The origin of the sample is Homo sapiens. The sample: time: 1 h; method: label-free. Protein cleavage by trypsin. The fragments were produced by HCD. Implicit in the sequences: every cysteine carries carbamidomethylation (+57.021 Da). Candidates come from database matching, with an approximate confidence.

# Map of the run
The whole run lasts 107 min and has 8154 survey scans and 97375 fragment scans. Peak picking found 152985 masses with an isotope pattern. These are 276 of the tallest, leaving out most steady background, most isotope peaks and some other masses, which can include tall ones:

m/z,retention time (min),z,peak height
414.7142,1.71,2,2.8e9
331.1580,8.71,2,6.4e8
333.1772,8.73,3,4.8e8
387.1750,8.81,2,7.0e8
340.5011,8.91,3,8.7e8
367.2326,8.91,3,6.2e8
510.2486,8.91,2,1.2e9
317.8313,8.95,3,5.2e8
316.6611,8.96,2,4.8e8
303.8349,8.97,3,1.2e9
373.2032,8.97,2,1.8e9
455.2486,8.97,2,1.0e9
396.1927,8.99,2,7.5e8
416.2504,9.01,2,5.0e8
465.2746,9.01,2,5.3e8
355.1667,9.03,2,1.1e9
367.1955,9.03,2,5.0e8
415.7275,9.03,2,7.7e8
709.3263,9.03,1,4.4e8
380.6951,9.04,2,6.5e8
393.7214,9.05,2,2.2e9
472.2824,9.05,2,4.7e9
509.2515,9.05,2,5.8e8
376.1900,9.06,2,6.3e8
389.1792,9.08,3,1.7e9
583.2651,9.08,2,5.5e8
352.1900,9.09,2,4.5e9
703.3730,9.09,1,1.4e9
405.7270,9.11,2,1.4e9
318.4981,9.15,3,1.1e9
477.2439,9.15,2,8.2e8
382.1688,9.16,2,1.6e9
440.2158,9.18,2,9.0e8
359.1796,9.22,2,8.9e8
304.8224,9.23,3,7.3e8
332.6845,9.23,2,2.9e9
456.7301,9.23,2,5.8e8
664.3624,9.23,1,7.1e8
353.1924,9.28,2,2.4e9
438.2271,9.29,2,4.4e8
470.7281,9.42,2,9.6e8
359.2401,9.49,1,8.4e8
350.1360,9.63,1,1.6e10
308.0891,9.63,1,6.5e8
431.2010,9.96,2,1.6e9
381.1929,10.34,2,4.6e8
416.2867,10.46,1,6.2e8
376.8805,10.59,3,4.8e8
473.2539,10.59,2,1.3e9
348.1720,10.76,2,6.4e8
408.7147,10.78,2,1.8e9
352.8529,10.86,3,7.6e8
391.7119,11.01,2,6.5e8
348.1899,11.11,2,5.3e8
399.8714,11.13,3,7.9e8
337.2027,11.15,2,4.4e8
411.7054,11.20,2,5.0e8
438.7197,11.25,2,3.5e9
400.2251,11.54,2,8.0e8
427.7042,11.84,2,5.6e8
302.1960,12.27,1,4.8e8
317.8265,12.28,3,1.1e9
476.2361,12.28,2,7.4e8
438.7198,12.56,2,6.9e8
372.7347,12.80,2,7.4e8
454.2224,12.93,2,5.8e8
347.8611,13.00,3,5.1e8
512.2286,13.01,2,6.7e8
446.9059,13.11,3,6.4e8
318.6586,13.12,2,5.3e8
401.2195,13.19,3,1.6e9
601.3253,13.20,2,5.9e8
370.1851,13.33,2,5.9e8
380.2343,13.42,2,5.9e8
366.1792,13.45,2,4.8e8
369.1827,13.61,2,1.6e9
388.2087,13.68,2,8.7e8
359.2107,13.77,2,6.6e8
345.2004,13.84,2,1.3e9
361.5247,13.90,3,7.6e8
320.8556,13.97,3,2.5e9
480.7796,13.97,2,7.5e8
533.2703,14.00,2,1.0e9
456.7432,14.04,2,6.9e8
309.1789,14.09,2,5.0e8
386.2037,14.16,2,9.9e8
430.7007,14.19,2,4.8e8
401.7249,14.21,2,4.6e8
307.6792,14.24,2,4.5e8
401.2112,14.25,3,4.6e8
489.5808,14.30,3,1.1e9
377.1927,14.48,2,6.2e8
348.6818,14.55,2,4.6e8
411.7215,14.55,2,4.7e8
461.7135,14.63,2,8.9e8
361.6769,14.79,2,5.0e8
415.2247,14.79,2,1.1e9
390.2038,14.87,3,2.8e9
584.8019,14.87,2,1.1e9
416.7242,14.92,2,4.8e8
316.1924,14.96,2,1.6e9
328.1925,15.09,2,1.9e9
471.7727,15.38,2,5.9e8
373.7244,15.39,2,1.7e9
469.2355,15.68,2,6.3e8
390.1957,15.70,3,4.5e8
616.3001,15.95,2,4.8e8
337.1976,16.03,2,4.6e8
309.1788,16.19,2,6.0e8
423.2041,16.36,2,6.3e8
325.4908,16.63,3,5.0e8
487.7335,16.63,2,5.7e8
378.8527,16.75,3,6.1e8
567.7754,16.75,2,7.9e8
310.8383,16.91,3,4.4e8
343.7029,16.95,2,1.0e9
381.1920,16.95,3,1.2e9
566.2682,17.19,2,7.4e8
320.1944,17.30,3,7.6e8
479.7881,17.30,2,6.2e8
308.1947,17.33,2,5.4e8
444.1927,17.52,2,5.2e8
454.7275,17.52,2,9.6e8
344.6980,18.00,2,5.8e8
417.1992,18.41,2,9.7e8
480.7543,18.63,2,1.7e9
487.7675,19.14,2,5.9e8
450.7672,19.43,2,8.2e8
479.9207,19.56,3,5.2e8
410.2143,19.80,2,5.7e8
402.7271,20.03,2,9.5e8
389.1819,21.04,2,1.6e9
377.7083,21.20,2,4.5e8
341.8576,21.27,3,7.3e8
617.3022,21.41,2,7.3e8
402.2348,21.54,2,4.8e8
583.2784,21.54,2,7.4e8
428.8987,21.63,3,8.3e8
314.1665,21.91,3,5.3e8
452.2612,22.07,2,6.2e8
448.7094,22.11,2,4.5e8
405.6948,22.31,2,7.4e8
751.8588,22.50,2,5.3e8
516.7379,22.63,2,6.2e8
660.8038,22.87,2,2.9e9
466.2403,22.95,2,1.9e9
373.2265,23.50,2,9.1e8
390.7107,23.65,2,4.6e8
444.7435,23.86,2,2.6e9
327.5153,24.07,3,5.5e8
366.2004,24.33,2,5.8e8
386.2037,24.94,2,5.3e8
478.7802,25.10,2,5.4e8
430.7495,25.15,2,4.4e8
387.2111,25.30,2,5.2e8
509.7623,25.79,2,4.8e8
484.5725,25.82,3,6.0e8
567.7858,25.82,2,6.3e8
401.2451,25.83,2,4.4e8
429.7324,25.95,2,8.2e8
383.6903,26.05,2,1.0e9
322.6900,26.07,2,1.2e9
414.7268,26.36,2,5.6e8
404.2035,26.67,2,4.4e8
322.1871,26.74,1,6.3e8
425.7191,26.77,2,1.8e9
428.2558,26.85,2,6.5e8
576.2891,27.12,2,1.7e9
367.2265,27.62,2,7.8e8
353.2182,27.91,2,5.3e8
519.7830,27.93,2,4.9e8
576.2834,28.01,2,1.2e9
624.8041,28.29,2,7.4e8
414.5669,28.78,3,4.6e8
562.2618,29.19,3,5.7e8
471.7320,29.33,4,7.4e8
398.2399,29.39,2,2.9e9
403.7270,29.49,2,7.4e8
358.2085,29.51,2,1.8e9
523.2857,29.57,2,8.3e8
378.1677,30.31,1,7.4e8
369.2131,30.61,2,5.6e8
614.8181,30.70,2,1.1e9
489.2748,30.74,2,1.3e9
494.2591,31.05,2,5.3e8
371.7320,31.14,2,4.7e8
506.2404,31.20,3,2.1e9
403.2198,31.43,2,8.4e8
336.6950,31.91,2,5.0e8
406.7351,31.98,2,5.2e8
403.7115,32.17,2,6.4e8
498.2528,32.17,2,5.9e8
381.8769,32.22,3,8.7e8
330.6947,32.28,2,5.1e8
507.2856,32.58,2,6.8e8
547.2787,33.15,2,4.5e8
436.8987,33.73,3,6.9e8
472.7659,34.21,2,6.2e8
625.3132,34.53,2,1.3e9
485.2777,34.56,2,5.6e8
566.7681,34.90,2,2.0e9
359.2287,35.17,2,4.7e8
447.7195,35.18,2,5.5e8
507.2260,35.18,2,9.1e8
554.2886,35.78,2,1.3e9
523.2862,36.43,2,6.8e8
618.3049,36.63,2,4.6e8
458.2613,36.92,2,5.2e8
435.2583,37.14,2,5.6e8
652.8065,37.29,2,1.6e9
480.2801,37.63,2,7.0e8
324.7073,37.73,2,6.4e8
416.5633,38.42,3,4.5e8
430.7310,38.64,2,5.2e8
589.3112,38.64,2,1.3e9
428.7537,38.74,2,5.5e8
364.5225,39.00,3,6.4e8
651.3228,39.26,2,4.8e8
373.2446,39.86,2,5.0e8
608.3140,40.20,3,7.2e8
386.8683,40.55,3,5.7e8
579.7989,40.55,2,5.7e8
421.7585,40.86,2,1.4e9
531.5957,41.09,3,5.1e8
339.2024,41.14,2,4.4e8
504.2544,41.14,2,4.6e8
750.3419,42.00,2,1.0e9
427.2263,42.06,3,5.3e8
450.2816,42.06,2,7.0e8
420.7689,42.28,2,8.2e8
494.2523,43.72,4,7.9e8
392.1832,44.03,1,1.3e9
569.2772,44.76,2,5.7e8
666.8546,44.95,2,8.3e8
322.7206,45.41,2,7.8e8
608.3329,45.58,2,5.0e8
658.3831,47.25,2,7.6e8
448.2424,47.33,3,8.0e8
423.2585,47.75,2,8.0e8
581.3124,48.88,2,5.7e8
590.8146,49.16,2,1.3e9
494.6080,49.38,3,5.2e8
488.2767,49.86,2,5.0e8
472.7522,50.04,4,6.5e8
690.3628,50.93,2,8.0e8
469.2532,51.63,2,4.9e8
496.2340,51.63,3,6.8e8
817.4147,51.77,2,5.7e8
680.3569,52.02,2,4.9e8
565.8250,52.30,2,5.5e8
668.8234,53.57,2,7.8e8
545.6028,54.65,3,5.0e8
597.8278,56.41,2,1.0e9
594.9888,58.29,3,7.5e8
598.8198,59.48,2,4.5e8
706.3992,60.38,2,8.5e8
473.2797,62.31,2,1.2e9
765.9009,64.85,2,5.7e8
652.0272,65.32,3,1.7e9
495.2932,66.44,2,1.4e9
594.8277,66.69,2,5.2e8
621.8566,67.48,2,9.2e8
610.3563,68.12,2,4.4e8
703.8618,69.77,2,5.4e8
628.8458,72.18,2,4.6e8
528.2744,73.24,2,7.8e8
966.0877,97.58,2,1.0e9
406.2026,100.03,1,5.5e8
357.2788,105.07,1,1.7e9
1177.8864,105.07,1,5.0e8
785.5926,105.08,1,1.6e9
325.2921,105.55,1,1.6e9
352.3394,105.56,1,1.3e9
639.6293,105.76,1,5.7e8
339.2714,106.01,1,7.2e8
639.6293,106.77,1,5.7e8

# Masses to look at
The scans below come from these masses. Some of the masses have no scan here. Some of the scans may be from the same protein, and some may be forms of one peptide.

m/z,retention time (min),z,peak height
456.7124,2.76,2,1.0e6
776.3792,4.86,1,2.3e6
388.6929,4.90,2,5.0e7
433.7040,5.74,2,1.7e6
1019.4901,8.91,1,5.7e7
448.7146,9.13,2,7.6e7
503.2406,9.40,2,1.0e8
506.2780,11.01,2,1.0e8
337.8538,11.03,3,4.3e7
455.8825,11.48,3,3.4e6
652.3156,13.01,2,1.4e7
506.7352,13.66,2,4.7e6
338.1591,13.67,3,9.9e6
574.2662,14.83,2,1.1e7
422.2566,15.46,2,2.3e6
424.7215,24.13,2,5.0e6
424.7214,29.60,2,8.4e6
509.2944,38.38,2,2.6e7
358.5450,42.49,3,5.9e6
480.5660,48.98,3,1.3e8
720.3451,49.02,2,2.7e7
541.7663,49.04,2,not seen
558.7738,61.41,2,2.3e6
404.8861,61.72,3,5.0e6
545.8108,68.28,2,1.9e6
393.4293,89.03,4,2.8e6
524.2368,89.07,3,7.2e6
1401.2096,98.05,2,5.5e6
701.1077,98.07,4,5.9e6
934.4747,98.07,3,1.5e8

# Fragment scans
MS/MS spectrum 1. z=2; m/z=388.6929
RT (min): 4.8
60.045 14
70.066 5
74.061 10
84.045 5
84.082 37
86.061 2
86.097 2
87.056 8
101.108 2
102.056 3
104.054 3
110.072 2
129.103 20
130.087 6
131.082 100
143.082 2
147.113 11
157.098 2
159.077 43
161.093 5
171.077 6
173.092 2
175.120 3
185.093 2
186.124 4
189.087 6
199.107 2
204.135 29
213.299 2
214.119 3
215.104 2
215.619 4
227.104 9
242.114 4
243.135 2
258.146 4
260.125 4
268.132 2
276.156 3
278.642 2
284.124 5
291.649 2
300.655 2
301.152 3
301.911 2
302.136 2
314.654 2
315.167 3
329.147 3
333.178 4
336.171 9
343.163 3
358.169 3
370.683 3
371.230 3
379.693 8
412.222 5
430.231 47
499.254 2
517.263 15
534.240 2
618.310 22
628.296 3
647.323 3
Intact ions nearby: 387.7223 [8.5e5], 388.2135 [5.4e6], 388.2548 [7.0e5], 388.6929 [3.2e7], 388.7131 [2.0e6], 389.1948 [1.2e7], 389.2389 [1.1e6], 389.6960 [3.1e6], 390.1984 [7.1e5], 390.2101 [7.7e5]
Assignments: y1 at 147.113, y2 at 204.135, y3 at 333.178, y4 at 430.231, y4++ at 215.619, y5 at 517.263, y6 at 618.310, b2 at 159.077, b3 at 260.125, y1-H2O at 129.103, y1-NH3 at 130.087, y2-H2O at 186.124, y3-H2O at 315.167, y4-H2O at 412.222, y5-H2O at 499.254, y6-H2O++ at 300.655, y7-H2O++ at 336.171, b3-H2O at 242.114, b4-H2O at 329.147, a1 at 60.045, a2 at 131.082, precursor-H2O++ at 379.693, SP-CO internal at 157.098, TS-CO internal at 161.093, TS-H2O internal at 171.077, AT internal at 173.092, SP internal at 185.093, TS internal at 189.087, PE-CO internal at 199.107, PE internal at 227.104, PEG internal at 284.124, immonium P at 70.066, immonium T at 74.061, immonium E-H2O at 84.045, immonium K-NH3 at 84.082, immonium K at 101.108, immonium E at 102.056
Candidate peptides:
* SATSPEGK (99%)
From: Elongation factor 2 (EEF2, P13639)

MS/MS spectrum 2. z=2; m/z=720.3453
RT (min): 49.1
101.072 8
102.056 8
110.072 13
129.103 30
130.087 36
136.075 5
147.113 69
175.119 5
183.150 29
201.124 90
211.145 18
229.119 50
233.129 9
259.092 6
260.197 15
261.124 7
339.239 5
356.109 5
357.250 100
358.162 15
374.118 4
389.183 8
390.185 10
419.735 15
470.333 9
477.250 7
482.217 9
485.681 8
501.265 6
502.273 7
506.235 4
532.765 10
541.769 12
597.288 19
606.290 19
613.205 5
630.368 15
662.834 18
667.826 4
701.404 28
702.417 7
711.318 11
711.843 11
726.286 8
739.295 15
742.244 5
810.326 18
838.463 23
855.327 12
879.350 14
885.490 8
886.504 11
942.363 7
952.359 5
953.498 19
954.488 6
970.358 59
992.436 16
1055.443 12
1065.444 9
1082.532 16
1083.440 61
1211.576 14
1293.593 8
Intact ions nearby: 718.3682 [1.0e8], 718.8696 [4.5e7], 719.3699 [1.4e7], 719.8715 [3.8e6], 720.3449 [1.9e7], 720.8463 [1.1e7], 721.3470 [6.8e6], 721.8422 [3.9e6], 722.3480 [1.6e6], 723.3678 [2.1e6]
Assignments: y1 at 147.113, y2 at 260.197, y3 at 357.250, y4 at 470.333, y5 at 630.368, y6 at 701.404, y7 at 838.463, y7++ at 419.735, y8 at 953.498, y8++ at 477.250, y9 at 1082.532, y9++ at 541.769, y10 at 1211.576, y10++ at 606.290, y11++ at 662.834, b2 at 229.119, b3 at 358.162, b6 at 739.295, b7 at 810.326, b8 at 970.358, b8++ at 485.681, b9 at 1083.440, b11 at 1293.593, y1-H2O at 129.103, y1-NH3 at 130.087, y3-H2O at 339.239, y9-H2O++ at 532.765, y10-H2O++ at 597.288, b9-H2O at 1065.444, a2 at 201.124, a8 at 942.363, a9 at 1055.443, IP-CO internal at 183.150, IP internal at 211.145, EE internal at 259.092, EED-H2O internal at 356.109, EED internal at 374.118, HACI internal at 482.217, immonium E at 102.056, immonium H at 110.072
Candidate peptides:
* DLEEDHACIPIK (99%)
From: Elongation factor 2 (EEF2, P13639)

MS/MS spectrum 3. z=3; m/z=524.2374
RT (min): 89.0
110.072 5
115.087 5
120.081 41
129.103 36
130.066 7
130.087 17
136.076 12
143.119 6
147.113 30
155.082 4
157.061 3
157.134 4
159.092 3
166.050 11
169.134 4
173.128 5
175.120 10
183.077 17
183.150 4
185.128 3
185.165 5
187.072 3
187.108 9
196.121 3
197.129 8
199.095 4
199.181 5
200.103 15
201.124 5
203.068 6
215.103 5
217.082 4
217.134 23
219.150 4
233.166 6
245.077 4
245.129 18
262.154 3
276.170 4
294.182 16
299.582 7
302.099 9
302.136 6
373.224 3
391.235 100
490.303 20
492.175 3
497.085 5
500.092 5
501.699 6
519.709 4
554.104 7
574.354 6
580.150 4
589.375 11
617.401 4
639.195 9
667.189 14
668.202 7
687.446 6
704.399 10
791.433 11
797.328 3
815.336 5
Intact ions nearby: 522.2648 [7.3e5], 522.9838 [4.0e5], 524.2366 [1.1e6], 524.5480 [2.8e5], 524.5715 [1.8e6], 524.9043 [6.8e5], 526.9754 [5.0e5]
Assignments: y1 at 147.113, y2 at 294.182, y3 at 391.235, y3++ at 196.121, y4 at 490.303, y5 at 589.375, y6 at 704.399, y7 at 791.433, b2 at 200.103, b4 at 497.085, b5 at 554.104, b6 at 667.189, y1-H2O at 129.103, y1-NH3 at 130.087, y2-H2O at 276.170, y3-H2O at 373.224, b2-NH3 at 183.077, a6 at 639.195, VP-CO internal at 169.134, LS-CO internal at 173.128, DV-CO internal at 187.108, VP internal at 197.129, LS internal at 201.124, SD internal at 203.068, DV internal at 215.103, PF-CO internal at 217.134, PF internal at 245.129, SDV internal at 302.136, immonium F at 120.081
Candidate peptides:
* AQDEGLLSDVVPFK + an iron(III) ion in place of three protons (+52.911 Da) (site open) (90%)
From: Trifunctional enzyme subunit beta, mitochondrial (HADHB, P55084)

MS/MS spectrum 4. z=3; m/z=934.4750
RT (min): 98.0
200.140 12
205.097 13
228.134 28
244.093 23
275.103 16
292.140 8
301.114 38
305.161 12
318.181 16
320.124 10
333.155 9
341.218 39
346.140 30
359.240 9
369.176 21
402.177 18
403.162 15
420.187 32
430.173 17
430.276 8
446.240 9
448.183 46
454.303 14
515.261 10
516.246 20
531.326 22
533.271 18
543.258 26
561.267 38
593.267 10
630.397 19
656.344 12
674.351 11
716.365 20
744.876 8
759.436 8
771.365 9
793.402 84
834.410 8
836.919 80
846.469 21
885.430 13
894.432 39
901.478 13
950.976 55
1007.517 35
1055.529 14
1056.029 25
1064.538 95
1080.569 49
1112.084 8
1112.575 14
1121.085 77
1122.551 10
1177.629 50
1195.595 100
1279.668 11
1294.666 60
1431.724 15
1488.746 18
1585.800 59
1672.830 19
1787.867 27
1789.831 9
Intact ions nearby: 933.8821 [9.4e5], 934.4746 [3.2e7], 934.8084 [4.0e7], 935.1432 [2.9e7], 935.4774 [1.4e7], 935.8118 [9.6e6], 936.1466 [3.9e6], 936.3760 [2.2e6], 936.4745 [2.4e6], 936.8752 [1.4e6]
Assignments: y3 at 359.240, y4 at 430.276, y5 at 531.326, y6 at 630.397, y7 at 759.436, y8 at 846.469, y10 at 1080.569, y11 at 1195.595, y12 at 1294.666, y13 at 1431.724, y13++ at 716.365, y14 at 1488.746, y14++ at 744.876, y15 at 1585.800, y15++ at 793.402, y16 at 1672.830, y16++ at 836.919, y17 at 1787.867, y17++ at 894.432, y18++ at 950.976, y19++ at 1007.517, y20++ at 1064.538, y21++ at 1121.085, y22++ at 1177.629, y24++ at 1279.668, b3 at 244.093, b4 at 301.114, b5 at 448.183, b6 at 561.267, b7 at 674.351, b9 at 901.478, y17-H2O++ at 885.430, y20-H2O++ at 1055.529, y20-NH3++ at 1056.029, y21-H2O++ at 1112.084, b5-H2O at 430.173, b6-H2O at 543.258, b7-H2O at 656.344, b8-NH3 at 771.365, a5 at 420.187, a6 at 533.271, IN-CO internal at 200.140, GF internal at 205.097, IN internal at 228.134, PGH internal at 292.140, GFL internal at 318.181, GAGF internal at 333.155, LIN internal at 341.218, LINL internal at 454.303
Candidate peptides:
* DGAGFLINLIDSPGHVDFSSEVTAALR (99%)
From: Elongation factor 2 (EEF2, P13639)

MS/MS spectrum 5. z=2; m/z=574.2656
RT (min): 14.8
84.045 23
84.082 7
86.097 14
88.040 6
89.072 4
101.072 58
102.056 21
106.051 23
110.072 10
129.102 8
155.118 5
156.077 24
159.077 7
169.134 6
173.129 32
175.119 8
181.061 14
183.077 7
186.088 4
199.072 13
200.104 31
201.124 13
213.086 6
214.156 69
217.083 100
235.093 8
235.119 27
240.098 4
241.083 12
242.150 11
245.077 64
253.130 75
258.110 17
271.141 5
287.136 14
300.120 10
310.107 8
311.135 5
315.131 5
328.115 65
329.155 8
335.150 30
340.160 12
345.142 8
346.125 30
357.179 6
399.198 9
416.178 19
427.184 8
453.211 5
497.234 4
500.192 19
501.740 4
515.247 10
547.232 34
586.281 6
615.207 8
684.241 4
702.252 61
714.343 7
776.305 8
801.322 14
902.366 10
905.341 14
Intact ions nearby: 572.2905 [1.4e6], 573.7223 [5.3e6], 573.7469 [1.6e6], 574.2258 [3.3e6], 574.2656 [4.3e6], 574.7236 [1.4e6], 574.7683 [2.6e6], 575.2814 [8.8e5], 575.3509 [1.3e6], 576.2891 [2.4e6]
Assignments: y1 at 106.051, y2 at 235.093, b2 at 159.077, b3 at 287.136, b4 at 416.178, b5 at 515.247, b6 at 586.281, b7 at 714.343, y1-H2O at 88.040, y2-H2O at 217.083, y3-H2O at 345.142, y3-NH3 at 346.125, b5-H2O at 497.234, AQA internal at 271.141, GQE internal at 315.131, QEV internal at 357.179, AQAQ internal at 399.198, immonium E-H2O at 84.045, immonium Q at 101.072, immonium E at 102.056
Candidate peptides:
* TGQEVAQAQES (99%)
From: Protein FAM107B (FAM107B, Q9H098)

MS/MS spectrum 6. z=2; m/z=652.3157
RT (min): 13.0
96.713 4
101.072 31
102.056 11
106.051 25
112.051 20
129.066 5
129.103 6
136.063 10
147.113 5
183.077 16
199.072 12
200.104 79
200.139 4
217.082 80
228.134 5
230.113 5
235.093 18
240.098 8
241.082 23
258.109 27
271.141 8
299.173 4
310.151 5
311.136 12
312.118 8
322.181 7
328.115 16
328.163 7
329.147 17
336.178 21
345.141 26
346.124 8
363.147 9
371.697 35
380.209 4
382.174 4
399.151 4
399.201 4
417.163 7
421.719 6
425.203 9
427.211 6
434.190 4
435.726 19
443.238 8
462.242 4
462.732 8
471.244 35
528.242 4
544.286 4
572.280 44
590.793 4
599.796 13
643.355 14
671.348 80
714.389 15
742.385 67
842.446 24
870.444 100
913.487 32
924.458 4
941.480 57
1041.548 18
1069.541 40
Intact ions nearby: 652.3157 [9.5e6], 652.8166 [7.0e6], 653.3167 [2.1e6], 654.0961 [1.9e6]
Relative to scan 5, this peptide measures about 156.10 Da heavier. Recurring here: scan 5's y1 and y2. Shifted by that mass: scan 5's b3 to 443.238 (b4 here), b4 to 572.280 (b5 here), b5 to 671.348 (b6 here), b6 to 742.385 (b7 here), b7 to 870.444 (b8 here).
Assignments: y1 at 106.051, y2 at 235.093, y4 at 434.190, b4 at 443.238, b5 at 572.280, b6 at 671.348, b6++ at 336.178, b7 at 742.385, b7++ at 371.697, b8 at 870.444, b8++ at 435.726, b9 at 941.480, b9++ at 471.244, b10 at 1069.541, b11++ at 599.796, y2-H2O at 217.082, y3-H2O at 345.141, y3-NH3 at 346.124, y4-NH3 at 417.163, b8-NH3++ at 427.211, b9-NH3 at 924.458, b9-H2O++ at 462.242, b9-NH3++ at 462.732, b11-H2O++ at 590.793, a5 at 544.286, a6 at 643.355, a7 at 714.389, a8 at 842.446, a9 at 913.487, a10 at 1041.548, AQ internal at 200.104, QE-CO internal at 230.113, QE-H2O internal at 240.098, QE internal at 258.109, AQA internal at 271.141, VAQ internal at 299.173, AQE-H2O internal at 311.136, QAQ internal at 328.163, AQE internal at 329.147, AQAQ internal at 399.201, immonium Q at 101.072, immonium E at 102.056
Candidate peptides:
* RTGQEVAQAQES (99%)
From: Protein FAM107B (FAM107B, Q9H098)

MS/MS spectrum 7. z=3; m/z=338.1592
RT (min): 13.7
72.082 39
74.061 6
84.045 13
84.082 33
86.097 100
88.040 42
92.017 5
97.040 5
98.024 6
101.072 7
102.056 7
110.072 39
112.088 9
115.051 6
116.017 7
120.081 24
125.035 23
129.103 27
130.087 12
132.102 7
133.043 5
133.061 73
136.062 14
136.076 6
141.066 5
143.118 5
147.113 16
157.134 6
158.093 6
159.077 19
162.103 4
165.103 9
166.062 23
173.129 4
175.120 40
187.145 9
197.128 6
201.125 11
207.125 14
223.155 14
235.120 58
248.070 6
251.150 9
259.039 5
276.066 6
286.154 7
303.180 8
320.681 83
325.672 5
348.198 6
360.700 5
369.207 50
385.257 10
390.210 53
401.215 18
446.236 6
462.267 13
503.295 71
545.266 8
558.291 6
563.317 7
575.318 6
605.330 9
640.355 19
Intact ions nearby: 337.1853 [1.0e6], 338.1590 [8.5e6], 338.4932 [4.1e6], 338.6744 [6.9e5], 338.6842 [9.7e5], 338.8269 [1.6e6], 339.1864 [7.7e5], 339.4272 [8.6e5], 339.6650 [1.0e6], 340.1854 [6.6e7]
Assignments: y1 at 175.120, y2 at 303.180, y3 at 390.210, y4 at 503.295, y5 at 640.355, y5++ at 320.681, y6++ at 369.207, b2 at 276.066, y1-NH3 at 158.093, y2-NH3 at 286.154, a1 at 88.040, a2 at 248.070, IS-CO internal at 173.129, IS internal at 201.125, PH-CO internal at 207.125, HI-CO internal at 223.155, PH internal at 235.120, HI internal at 251.150, immonium Q-NH3 at 84.045, immonium L/I at 86.097, immonium Q at 101.072, immonium H at 110.072, immonium R-NH3 at 112.088, immonium C(cam) at 133.043
Candidate peptides:
* DCPHISQR (99%)
From: Polymerase delta-interacting protein 2 (POLDIP2, Q9Y2S7)

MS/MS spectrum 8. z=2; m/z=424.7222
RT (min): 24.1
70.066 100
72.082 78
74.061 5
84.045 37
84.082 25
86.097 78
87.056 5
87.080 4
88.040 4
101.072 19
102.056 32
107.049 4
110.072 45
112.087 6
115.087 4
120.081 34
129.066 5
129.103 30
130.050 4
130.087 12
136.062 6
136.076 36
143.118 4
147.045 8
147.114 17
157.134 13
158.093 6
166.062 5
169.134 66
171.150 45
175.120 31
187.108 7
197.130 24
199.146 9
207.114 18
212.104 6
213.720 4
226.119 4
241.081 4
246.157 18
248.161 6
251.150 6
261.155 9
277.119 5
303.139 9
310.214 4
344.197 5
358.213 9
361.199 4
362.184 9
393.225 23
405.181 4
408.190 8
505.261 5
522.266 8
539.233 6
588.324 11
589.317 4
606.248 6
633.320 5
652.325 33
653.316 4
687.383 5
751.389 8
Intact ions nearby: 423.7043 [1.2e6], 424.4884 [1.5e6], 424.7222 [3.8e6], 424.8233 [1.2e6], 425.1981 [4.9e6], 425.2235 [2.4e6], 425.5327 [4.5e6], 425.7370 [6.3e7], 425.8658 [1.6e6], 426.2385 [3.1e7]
Assignments: y1 at 147.114, y2 at 261.155, y3 at 408.190, y4 at 539.233, y5 at 652.325, y6 at 751.389, b2 at 197.130, b3 at 310.214, y1-H2O at 129.103, y1-NH3 at 130.087, y3-CH4SO at 344.197, y5-CH4SO at 588.324, a2 at 169.134, immonium P at 70.066, immonium V at 72.082, immonium K-NH3 at 84.082, immonium L/I at 86.097, immonium N at 87.056
Candidate peptides:
* PVLMM(+15.99)NK (85%)
* PVLM(+15.99)MNK (5%)
Localization is not certain.
From: Elongation factor 2 (EEF2, P13639)

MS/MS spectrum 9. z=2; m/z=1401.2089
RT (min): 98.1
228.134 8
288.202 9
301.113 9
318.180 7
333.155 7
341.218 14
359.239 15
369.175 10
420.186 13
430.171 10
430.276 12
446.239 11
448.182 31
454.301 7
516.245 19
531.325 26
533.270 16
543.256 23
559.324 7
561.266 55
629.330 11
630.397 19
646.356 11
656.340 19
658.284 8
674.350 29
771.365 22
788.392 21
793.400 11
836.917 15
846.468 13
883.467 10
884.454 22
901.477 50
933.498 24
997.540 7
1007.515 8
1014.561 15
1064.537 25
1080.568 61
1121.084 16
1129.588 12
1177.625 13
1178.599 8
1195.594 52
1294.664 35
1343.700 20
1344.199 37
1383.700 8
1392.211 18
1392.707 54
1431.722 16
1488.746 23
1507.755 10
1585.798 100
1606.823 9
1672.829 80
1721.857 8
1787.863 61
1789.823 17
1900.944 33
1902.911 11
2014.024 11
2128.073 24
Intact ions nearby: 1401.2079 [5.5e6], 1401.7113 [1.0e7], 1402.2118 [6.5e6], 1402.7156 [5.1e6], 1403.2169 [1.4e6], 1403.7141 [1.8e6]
Same neutral mass as scan 4, in a different charge state and at about the same time. Shared peaks include that scan's y15++, y16, y16++, y17, y19++, y20++, y21++ and y22++.
Assignments: y2 at 288.202, y3 at 359.239, y4 at 430.276, y5 at 531.325, y6 at 630.397, y8 at 846.468, y9 at 933.498, y10 at 1080.568, y11 at 1195.594, y12 at 1294.664, y13 at 1431.722, y14 at 1488.746, y15 at 1585.798, y15++ at 793.400, y16 at 1672.829, y16++ at 836.917, y17 at 1787.863, y18 at 1900.944, y19 at 2014.024, y19++ at 1007.515, y20 at 2128.073, y20++ at 1064.537, y21++ at 1121.084, y22++ at 1177.625, y26++ at 1343.700, b4 at 301.113, b5 at 448.182, b6 at 561.266, b7 at 674.350, b8 at 788.392, b9 at 901.477, b10 at 1014.561, b11 at 1129.588, b15 at 1507.755, b16 at 1606.823, b17 at 1721.857, b5-H2O at 430.171, b6-H2O at 543.256, b7-H2O at 656.340, b8-NH3 at 771.365, b9-H2O at 883.467, b9-NH3 at 884.454, b10-NH3 at 997.540, a5 at 420.186, a6 at 533.270, a7 at 646.356, precursor-H2O++ at 1392.211, precursor-NH3++ at 1392.707, IN internal at 228.134, GFL internal at 318.180, GAGF internal at 333.155, LIN internal at 341.218, LINL internal at 454.301, y26++ iso1 at 1344.199
Candidate peptides:
* DGAGFLINLIDSPGHVDFSSEVTAALR (99%)
From: Elongation factor 2 (EEF2, P13639)

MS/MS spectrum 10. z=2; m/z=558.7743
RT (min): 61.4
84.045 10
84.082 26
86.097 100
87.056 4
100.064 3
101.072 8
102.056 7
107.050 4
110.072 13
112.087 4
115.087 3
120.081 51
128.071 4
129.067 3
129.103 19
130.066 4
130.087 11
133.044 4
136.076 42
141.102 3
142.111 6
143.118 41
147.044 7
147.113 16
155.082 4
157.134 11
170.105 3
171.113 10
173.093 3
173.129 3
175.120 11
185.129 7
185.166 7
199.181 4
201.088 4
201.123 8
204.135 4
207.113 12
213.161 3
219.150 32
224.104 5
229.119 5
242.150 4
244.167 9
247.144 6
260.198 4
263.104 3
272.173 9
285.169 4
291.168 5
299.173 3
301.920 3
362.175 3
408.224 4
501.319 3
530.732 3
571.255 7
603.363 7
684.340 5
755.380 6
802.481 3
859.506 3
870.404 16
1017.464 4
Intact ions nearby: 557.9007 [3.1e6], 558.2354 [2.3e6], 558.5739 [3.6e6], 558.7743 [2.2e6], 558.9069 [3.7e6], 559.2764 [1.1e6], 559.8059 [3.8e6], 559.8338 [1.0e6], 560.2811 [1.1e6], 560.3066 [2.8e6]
Assignments: y1 at 147.113, y3 at 408.224, y4 at 571.255, y5 at 684.340, y6 at 755.380, y7 at 870.404, y8 at 1017.464, b2 at 247.144, b3 at 362.175, y1-H2O at 129.103, y1-NH3 at 130.087, a2 at 219.150, AI-CO internal at 157.134, AI internal at 185.129, FD internal at 263.104, immonium K-NH3 at 84.082, immonium L/I at 86.097, immonium N at 87.056, immonium F at 120.081
Candidate peptides:
* VFDAIM(+31.99)NFK (90%)
From: Elongation factor 2 (EEF2, P13639)

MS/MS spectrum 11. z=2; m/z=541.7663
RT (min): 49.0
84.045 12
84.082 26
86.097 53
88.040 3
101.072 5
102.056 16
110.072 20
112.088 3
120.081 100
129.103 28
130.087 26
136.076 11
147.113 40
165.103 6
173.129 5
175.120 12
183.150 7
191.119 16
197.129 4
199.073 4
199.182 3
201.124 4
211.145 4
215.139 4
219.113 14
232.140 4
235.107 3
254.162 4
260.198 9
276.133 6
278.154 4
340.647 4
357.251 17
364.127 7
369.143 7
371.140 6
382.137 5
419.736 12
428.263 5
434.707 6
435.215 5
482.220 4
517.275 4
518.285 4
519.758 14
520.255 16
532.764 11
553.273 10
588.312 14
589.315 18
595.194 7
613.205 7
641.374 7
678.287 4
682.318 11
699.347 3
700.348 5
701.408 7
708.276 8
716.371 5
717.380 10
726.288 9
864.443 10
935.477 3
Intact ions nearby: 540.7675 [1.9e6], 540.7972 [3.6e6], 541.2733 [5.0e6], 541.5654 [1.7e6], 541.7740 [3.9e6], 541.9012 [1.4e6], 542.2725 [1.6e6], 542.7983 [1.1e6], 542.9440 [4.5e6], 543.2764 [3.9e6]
Against scan 2, this peptide measures about 357.16 Da lighter. The peaks in common include that scan's y1, y2, y3, y6 and y7++. Shifted by that mass: scan 2's b6 to 382.137 (b3 here), b8 to 613.205 (b5 here), b9 to 726.288 (b6 here).
Assignments: y1 at 147.113, y2 at 260.198, y3 at 357.251, y6 at 701.408, y7++ at 419.736, b3 at 382.137, b5 at 613.205, b6 at 726.288, y1-H2O at 129.103, y1-NH3 at 130.087, y8-H2O at 935.477, b3-H2O at 364.127, b5-H2O at 595.194, b6-H2O at 708.276, a1 at 102.056, precursor-H2O++ at 532.764, HACI internal at 482.220, immonium E-H2O at 84.045, immonium K-NH3 at 84.082, immonium L/I at 86.097, immonium D at 88.040, immonium H at 110.072
Candidate peptides:
* EDHACIPIK (99%)
From: Elongation factor 2 (EEF2, P13639)

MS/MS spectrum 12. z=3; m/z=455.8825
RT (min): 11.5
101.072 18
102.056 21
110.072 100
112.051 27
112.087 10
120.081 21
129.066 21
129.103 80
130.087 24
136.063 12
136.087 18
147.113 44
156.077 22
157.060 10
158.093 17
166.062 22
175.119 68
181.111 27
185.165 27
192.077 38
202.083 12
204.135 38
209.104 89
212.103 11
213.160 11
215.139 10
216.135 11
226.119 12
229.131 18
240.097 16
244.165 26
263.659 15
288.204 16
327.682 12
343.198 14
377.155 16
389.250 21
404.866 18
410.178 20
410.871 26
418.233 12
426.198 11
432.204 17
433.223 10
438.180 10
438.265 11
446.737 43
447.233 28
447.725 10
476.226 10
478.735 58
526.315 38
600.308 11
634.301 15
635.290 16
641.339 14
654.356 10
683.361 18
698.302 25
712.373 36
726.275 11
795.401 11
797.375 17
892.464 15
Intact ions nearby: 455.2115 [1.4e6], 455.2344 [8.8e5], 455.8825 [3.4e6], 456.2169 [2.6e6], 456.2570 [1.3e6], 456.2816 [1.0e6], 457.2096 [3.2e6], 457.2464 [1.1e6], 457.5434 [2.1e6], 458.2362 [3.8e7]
Assignments: y1 at 175.119, y2 at 288.204, y3 at 389.250, y4 at 526.315, y4++ at 263.659, y5 at 641.339, y6 at 712.373, y8++ at 478.735, y11+++ at 432.204, b2 at 209.104, b4 at 410.178, y1-NH3 at 158.093, y8-CH4SO at 892.464, y8-CH4SO++ at 446.737, a2 at 181.111, immonium H at 110.072, immonium R-NH3 at 112.087
Candidate peptides:
* AHSNPM(+15.99)ADHTLR (99%)
From: tRNA (guanine-N(7)-)-methyltransferase (METTL1, Q9UBP6)

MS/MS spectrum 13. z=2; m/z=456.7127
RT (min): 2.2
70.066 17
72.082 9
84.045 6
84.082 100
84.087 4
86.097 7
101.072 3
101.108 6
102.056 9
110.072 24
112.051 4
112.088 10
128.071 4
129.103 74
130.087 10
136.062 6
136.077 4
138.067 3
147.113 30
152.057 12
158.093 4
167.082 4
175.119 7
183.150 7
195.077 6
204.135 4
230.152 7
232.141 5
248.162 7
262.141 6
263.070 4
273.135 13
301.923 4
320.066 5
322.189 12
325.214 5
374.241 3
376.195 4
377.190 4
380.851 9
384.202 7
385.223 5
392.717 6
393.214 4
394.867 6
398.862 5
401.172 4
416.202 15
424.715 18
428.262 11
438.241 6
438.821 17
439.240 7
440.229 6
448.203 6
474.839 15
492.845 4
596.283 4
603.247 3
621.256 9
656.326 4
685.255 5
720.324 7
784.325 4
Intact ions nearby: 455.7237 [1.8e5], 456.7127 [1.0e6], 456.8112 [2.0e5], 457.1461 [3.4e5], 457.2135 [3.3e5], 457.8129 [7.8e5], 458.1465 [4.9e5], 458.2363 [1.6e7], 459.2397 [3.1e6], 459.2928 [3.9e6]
Assignments: y1 at 147.113, y5 at 685.255, y6 at 784.325, y1-H2O at 129.103, y1-NH3 at 130.087, y2-CH4SO at 230.152, y5-CH4SO at 621.256, y6-CH4SO at 720.324, a1 at 101.108, precursor-CH4SO++ at 424.715, precursor-NH3++ at 448.203, immonium V at 72.082, immonium E-H2O at 84.045, immonium K-NH3 at 84.082, immonium E at 102.056
Candidate peptides:
* KVEDM(+15.99)M(+15.99)K (90%)
From: Elongation factor 2 (EEF2, P13639)

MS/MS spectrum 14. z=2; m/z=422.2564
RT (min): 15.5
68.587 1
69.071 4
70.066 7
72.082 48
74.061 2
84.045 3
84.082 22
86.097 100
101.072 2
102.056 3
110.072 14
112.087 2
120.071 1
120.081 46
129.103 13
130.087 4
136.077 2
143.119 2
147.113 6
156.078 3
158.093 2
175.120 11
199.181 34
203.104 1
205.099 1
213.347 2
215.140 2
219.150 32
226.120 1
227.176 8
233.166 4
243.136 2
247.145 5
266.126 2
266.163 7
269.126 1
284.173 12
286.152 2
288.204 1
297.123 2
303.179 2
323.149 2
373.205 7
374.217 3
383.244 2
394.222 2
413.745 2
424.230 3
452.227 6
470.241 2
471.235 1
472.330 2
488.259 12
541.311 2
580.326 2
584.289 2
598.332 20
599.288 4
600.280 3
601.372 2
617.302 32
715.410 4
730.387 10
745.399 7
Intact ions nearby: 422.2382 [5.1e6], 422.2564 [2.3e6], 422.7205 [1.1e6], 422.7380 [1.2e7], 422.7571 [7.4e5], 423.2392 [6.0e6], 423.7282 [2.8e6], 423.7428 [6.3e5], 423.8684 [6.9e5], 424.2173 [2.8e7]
Assignments: y1 at 175.120, y2 at 288.204, y4 at 472.330, y5 at 601.372, y6 at 715.410, y1-NH3 at 158.093, b2-NH3 at 226.120, precursor-NH3++ at 413.745, immonium E-H2O at 84.045, immonium K-NH3 at 84.082, immonium L/I at 86.097, immonium E at 102.056, immonium R-NH3 at 112.087
Candidate peptides:
* KNEALIR (95%)
From: Coiled-coil domain-containing protein 9 (CCDC9, Q9Y3X0)

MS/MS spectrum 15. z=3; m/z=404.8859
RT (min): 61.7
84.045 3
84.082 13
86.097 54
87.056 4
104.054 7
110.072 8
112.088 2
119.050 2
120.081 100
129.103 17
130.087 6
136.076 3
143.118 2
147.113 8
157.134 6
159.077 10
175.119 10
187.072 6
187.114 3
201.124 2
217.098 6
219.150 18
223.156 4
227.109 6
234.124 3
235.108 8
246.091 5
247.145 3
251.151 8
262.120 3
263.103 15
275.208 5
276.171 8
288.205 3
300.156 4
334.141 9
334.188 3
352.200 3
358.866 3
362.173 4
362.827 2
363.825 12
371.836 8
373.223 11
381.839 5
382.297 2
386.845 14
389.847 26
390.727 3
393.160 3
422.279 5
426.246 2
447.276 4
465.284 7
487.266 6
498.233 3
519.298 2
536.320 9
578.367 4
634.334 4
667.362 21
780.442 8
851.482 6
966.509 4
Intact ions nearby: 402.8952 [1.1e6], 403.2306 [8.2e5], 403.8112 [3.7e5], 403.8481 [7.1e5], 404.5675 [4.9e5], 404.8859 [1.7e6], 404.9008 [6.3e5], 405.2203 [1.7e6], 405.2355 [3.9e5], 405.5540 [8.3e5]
Relative to scan 10, the neutral mass is about 96.10 Da heavier. The peaks in common include that scan's b2, b3 and y1. Shifted by that mass: that scan's y4 to 667.362 (y5 here), y5 to 780.442 (y6 here), y6 to 851.482 (y7 here), y7 to 966.509 (y8 here).
Assignments: y1 at 147.113, y2 at 275.208, y3 at 422.279, y4 at 536.320, y5 at 667.362, y5++ at 334.188, y6 at 780.442, y6++ at 390.727, y7 at 851.482, y7++ at 426.246, y8 at 966.509, b2 at 247.145, b3 at 362.173, y1-H2O at 129.103, y1-NH3 at 130.087, y4-NH3 at 519.298, a2 at 219.150, DA-CO internal at 159.077, DA internal at 187.072, NF-CO internal at 234.124, FD-CO internal at 235.108, MN internal at 246.091, NF internal at 262.120, FD internal at 263.103, FK internal at 276.171, DAI internal at 300.156, FDA internal at 334.141, MNF internal at 393.160, immonium K-NH3 at 84.082, immonium L/I at 86.097, immonium N at 87.056, immonium M at 104.054, immonium F at 120.081
Candidate peptides:
* VFDAIMNFKK (99%)
From: Elongation factor 2 (EEF2, P13639)

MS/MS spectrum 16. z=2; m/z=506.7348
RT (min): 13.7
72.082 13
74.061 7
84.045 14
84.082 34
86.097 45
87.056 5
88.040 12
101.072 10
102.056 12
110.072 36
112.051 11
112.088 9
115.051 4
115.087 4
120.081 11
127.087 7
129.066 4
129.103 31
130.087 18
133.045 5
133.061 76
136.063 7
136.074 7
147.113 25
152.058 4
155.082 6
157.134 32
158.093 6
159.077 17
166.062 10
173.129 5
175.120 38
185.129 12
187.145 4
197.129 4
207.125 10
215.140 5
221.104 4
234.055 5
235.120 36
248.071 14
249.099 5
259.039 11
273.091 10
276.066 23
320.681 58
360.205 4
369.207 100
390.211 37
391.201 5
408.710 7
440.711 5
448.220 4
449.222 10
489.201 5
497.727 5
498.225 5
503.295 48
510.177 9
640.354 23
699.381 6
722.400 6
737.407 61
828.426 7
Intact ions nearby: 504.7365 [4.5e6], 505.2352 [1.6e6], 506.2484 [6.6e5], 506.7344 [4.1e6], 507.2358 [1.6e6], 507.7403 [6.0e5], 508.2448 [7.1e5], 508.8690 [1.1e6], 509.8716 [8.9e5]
Same neutral mass as scan 7, at another charge and at about the same time. The peaks in common include that scan's b2, y1, y3, y4, y5, y5++ and y6++.
Assignments: y1 at 175.120, y3 at 390.211, y4 at 503.295, y5 at 640.354, y5++ at 320.681, y6 at 737.407, y6++ at 369.207, y7++ at 449.222, b2 at 276.066, b4 at 510.177, y1-NH3 at 158.093, y6-H2O++ at 360.205, y7-NH3++ at 440.711, a1 at 88.040, a2 at 248.071, precursor-H2O++ at 497.727, precursor-NH3++ at 498.225, PH-CO internal at 207.125, PH internal at 235.120, immonium Q-NH3 at 84.045, immonium L/I at 86.097, immonium Q at 101.072, immonium H at 110.072, immonium R-NH3 at 112.088, immonium C(cam) at 133.045
Candidate peptides:
* DCPHISQR (99%)
From: Polymerase delta-interacting protein 2 (POLDIP2, Q9Y2S7)

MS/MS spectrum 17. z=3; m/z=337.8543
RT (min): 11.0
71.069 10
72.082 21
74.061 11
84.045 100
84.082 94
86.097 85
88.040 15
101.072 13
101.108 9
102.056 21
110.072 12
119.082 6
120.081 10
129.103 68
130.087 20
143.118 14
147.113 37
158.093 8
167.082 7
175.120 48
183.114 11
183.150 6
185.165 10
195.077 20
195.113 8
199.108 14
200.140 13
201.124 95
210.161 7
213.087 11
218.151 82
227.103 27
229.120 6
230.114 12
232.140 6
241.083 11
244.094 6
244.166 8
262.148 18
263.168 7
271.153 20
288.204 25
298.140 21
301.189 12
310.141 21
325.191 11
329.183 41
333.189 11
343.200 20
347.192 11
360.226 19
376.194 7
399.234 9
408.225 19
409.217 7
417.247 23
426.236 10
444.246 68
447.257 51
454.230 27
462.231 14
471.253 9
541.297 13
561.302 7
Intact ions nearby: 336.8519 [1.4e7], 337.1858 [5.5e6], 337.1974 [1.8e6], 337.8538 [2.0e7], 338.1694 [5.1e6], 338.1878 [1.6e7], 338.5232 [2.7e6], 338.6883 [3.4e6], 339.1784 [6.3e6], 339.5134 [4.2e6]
Assignments: y1 at 147.113, y1++ at 74.061, y2 at 218.151, y3 at 347.192, y4 at 444.246, y5 at 541.297, y5++ at 271.153, b3 at 343.200, b4 at 471.253, b6++ at 333.189, y1-H2O at 129.103, y1-NH3 at 130.087, y2-H2O at 200.140, y2-NH3 at 201.124, y3-H2O at 329.183, y4-H2O at 426.236, y5-H2O++ at 262.148, b2-H2O at 210.161, b3-H2O at 325.191, b4-NH3 at 454.230, a1 at 101.108, PEA internal at 298.140, immonium V at 72.082, immonium E-H2O at 84.045, immonium K-NH3 at 84.082, immonium D at 88.040, immonium Q at 101.072, immonium E at 102.056
Candidate peptides:
* KVDQPPEAK (99%)
From: Heat shock protein 105 kDa (HSPH1, Q92598)

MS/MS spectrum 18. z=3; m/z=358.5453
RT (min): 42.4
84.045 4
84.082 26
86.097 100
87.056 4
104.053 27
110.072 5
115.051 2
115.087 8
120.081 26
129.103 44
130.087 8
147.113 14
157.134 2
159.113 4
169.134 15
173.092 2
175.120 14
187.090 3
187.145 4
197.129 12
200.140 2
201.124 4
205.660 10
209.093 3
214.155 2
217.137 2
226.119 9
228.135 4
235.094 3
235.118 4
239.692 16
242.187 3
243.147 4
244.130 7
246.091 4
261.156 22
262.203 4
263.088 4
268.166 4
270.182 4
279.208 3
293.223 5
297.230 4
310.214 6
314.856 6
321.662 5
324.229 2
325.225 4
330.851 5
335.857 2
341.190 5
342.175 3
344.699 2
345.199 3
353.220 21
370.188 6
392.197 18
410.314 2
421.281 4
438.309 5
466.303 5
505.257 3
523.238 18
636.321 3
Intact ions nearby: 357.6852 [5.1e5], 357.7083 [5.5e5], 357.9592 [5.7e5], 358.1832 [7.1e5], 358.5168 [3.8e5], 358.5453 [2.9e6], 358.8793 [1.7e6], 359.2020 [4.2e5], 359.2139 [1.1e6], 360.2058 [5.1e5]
Assignments: y1 at 147.113, y2 at 261.156, y3 at 392.197, y4 at 523.238, y5 at 636.321, b2 at 242.187, b4 at 438.309, y1-H2O at 129.103, y1-NH3 at 130.087, y2-H2O at 243.147, y2-NH3 at 244.130, b4-NH3 at 421.281, a4 at 410.314, PVL internal at 310.214, KPV internal at 325.225, immonium K-NH3 at 84.082, immonium L/I at 86.097, immonium N at 87.056, immonium M at 104.053
Candidate peptides:
* IKPVLMMNK (99%)
From: Elongation factor 2 (EEF2, P13639)

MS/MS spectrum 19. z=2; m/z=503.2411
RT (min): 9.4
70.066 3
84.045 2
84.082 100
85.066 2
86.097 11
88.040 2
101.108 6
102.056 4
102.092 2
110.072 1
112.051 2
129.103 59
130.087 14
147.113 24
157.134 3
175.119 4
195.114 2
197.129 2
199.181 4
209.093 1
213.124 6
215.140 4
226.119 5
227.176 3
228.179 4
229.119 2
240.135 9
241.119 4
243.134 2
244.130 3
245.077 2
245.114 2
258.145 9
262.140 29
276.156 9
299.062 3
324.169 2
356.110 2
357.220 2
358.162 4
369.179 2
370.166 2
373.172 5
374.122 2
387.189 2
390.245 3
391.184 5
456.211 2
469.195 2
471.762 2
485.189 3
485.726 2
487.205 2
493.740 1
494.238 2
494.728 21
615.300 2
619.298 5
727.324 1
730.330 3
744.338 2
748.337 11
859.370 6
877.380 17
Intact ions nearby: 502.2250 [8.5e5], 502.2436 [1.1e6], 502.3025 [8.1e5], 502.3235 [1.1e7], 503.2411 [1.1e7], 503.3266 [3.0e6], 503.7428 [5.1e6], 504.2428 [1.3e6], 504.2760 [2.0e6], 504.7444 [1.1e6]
Assignments: y1 at 147.113, y2 at 262.140, y3 at 391.184, y5 at 619.298, y6 at 748.337, y7 at 877.380, b2 at 258.145, b3 at 387.189, b5 at 615.300, b6 at 744.338, b7 at 859.370, y1-H2O at 129.103, y1-NH3 at 130.087, y2-H2O at 244.130, y2-NH3 at 245.114, y3-H2O at 373.172, y6-H2O at 730.330, b2-H2O at 240.135, b2-NH3 at 241.119, b3-H2O at 369.179, b3-NH3 at 370.166, b4-NH3 at 485.189, a1 at 101.108, precursor-H2O++ at 494.238, precursor-NH3++ at 494.728, LE-CO internal at 215.140, DL internal at 229.119, LE internal at 243.134, ED internal at 245.077, EED-H2O internal at 356.110, EDL internal at 358.162, EED internal at 374.122, EEDL internal at 487.205, immonium E-H2O at 84.045, immonium K-NH3 at 84.082, immonium L/I at 86.097, immonium D at 88.040, immonium E at 102.056
Candidate peptides:
* KEEDLEDK (99%)
From: Heat shock protein 105 kDa (HSPH1, Q92598)

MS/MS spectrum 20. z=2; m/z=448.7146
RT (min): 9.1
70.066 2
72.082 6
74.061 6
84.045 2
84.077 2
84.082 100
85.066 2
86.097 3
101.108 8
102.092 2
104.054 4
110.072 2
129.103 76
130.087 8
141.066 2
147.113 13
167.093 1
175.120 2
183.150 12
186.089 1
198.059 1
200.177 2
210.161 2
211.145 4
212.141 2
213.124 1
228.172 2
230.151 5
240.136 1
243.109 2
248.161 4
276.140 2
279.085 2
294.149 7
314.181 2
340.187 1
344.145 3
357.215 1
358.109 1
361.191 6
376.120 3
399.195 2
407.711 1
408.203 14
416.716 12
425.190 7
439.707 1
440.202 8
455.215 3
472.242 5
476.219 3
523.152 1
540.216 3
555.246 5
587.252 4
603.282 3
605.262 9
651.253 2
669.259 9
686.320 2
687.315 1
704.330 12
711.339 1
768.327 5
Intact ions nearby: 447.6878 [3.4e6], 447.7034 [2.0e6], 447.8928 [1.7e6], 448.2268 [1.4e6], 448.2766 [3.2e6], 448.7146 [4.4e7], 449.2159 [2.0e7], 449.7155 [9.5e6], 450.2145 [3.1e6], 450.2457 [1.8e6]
Against scan 13, this peptide measures about 16.00 Da lighter. The peaks in common include that scan's y1. Shifted by that mass: that scan's y5 to 669.259, y6 to 768.327.
Assignments: y1 at 147.113, y2 at 294.149, y3 at 425.190, y4 at 540.216, y5 at 669.259, y6 at 768.327, b2 at 228.172, b3 at 357.215, b4 at 472.242, b5 at 603.282, y1-H2O at 129.103, y1-NH3 at 130.087, y2-CH4SO at 230.151, y2-H2O at 276.140, y3-CH4SO at 361.191, y4-CH4SO at 476.219, y5-CH4SO at 605.262, y5-H2O at 651.253, y6-CH4SO at 704.330, b2-H2O at 210.161, b2-NH3 at 211.145, b3-NH3 at 340.187, b4-NH3 at 455.215, b6-CH4SO at 686.320, a1 at 101.108, a2 at 200.177, precursor-CH4SO++ at 416.716, precursor-H2O++ at 439.707, precursor-NH3++ at 440.202, VED internal at 344.145, EDM-H2O internal at 358.109, EDM internal at 376.120, EDMM(+15.99) internal at 523.152, immonium V at 72.082, immonium E-H2O at 84.045, immonium K-NH3 at 84.082, immonium M at 104.054
Candidate peptides:
* KVEDMM(+15.99)K (99%)
From: Elongation factor 2 (EEF2, P13639)

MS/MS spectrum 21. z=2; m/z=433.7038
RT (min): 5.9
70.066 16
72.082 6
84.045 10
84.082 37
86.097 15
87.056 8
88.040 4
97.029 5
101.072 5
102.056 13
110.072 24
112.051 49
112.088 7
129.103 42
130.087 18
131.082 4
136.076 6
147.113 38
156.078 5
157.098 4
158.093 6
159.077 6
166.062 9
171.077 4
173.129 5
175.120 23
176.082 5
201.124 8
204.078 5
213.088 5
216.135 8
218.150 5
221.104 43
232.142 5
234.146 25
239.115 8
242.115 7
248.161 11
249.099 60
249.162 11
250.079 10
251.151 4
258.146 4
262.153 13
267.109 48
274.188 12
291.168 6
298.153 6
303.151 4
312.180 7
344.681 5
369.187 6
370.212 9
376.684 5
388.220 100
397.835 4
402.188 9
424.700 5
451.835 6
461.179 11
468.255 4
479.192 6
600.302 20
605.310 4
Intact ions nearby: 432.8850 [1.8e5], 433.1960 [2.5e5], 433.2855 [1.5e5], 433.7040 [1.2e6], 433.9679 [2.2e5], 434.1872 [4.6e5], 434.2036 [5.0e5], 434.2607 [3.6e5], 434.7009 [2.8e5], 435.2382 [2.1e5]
Assignments: y1 at 147.113, y2 at 234.146, y3 at 291.168, y4 at 388.220, y6 at 600.302, y7++ at 369.187, b2 at 267.109, b4 at 479.192, y1-H2O at 129.103, y1-NH3 at 130.087, y2-H2O at 216.135, y4-H2O at 370.212, b2-H2O at 249.099, b4-H2O at 461.179, a1 at 102.056, a2 at 239.115, precursor-H2O++ at 424.700, PD internal at 213.088, PGS internal at 242.115, immonium P at 70.066, immonium E-H2O at 84.045, immonium K-NH3 at 84.082, immonium D at 88.040, immonium H at 110.072
Candidate peptides:
* EHPDPGSK (99%)
From: Set1/Ash2 histone methyltransferase complex subunit ASH2 (ASH2L, Q9UBL3)

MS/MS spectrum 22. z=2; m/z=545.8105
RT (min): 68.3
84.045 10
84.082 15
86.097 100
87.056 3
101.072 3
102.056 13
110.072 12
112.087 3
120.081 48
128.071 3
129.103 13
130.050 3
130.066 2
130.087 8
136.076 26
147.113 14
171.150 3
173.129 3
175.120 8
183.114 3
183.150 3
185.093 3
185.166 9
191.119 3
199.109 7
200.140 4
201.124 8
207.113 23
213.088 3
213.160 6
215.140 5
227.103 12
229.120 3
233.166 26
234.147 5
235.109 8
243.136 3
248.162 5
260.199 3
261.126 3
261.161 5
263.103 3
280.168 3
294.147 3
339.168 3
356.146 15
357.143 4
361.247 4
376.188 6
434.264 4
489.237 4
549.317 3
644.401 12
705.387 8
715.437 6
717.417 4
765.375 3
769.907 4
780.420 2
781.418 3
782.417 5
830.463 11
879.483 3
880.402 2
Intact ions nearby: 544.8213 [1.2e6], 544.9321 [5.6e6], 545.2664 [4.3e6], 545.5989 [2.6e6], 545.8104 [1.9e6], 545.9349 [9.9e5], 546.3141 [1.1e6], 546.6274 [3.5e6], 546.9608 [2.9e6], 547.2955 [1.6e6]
Assignments: y1 at 147.113, y2 at 234.147, y4 at 434.264, y6 at 644.401, y7 at 715.437, y8 at 830.463, b2 at 261.161, b3 at 376.188, y1-H2O at 129.103, y1-NH3 at 130.087, a2 at 233.166, LS-CO internal at 173.129, LS-H2O internal at 183.114, LS internal at 201.124, FD-CO internal at 235.109, FD internal at 263.103, immonium K-NH3 at 84.082, immonium L/I at 86.097, immonium F at 120.081
Candidate peptides:
* LFDAPLSISK (99%)
From: WAS protein family homolog 2 (WASH2P, Q6VEQ5) (or a close relative)

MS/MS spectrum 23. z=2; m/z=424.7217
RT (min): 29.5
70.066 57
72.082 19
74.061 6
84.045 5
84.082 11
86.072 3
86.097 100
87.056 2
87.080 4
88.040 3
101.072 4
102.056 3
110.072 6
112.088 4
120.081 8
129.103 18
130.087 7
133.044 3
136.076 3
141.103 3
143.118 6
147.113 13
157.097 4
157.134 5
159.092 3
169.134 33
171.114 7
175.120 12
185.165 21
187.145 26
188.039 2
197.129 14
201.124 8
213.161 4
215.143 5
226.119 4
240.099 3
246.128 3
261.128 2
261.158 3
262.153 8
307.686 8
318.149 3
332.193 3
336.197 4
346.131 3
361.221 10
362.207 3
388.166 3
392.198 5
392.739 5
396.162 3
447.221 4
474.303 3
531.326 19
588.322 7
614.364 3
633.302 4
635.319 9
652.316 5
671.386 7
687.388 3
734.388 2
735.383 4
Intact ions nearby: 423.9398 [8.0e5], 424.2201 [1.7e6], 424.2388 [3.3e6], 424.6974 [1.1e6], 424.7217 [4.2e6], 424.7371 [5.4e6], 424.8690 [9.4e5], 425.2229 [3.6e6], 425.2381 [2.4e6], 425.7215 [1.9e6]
Assignments: y1 at 147.113, y2 at 261.158, y3 at 392.198, y5 at 652.316, b2 at 197.129, y1-H2O at 129.103, y1-NH3 at 130.087, y5-CH4SO at 588.322, y5-NH3++ at 318.149, y6-CH4SO at 687.388, a2 at 169.134, VL-CO internal at 185.165, VL internal at 213.161, LM(+15.99) internal at 261.128, immonium P at 70.066, immonium V at 72.082, immonium K-NH3 at 84.082, immonium L/I at 86.097, immonium N at 87.056
Candidate peptides:
* PVLM(+15.99)MNK (45%)
From: Elongation factor 2 (EEF2, P13639), if the peptide is right

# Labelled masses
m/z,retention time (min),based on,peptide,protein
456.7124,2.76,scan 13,KVEDM(+15.99)M(+15.99)K,EEF2
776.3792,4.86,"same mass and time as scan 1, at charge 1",SATSPEGK,EEF2
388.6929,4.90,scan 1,SATSPEGK,EEF2
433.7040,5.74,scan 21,EHPDPGSK,ASH2L
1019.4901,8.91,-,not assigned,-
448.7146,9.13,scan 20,KVEDMM(+15.99)K,EEF2
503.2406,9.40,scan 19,KEEDLEDK,HSPH1
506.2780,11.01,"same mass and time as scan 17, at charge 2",KVDQPPEAK,HSPH1
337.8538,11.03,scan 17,KVDQPPEAK,HSPH1
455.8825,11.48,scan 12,AHSNPM(+15.99)ADHTLR,METTL1
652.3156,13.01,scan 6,RTGQEVAQAQES,FAM107B
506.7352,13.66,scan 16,DCPHISQR,POLDIP2
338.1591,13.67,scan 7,DCPHISQR,POLDIP2
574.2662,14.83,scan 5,TGQEVAQAQES,FAM107B
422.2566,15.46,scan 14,KNEALIR,CCDC9
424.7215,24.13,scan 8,PVLMM(+15.99)NK (site uncertain),EEF2
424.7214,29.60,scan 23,PVLM(+15.99)MNK (only a guess),"EEF2, if the peptide is right"
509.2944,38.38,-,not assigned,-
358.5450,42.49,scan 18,IKPVLMMNK,EEF2
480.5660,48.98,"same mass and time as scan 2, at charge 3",DLEEDHACIPIK,EEF2
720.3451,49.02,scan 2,DLEEDHACIPIK,EEF2
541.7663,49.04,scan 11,EDHACIPIK,EEF2
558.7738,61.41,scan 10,VFDAIM(+31.99)NFK,EEF2
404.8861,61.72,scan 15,VFDAIMNFKK,EEF2
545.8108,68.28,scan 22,LFDAPLSISK,WASH2P (or a close relative)
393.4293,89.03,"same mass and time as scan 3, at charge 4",AQDEGLLSDVVPFK + an iron(III) ion in place of three protons (+52.911 Da) (site open),HADHB
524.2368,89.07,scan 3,AQDEGLLSDVVPFK + an iron(III) ion in place of three protons (+52.911 Da) (site open),HADHB
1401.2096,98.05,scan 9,DGAGFLINLIDSPGHVDFSSEVTAALR,EEF2
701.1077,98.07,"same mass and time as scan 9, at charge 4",DGAGFLINLIDSPGHVDFSSEVTAALR,EEF2
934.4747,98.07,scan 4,DGAGFLINLIDSPGHVDFSSEVTAALR,EEF2

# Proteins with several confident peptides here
- Scans 1, 2, 4, 8, 9, 10, 11, 13, 15, 18 and 20: 9 peptides of Elongation factor 2 (EEF2, P13639). These scans cover residues 94-120, 151-159, 252-258, 276-283, 300-309 and 560-571 of its 858 residues. Scan 23 may belong here too.
- Scans 5 and 6: 2 peptides of Protein FAM107B (FAM107B, Q9H098). These scans cover residues 120-131 of its 131 residues.
- Scans 17 and 19: 2 peptides of Heat shock protein 105 kDa (HSPH1, Q92598). These scans cover residues 577-585 and 824-831 of its 858 residues.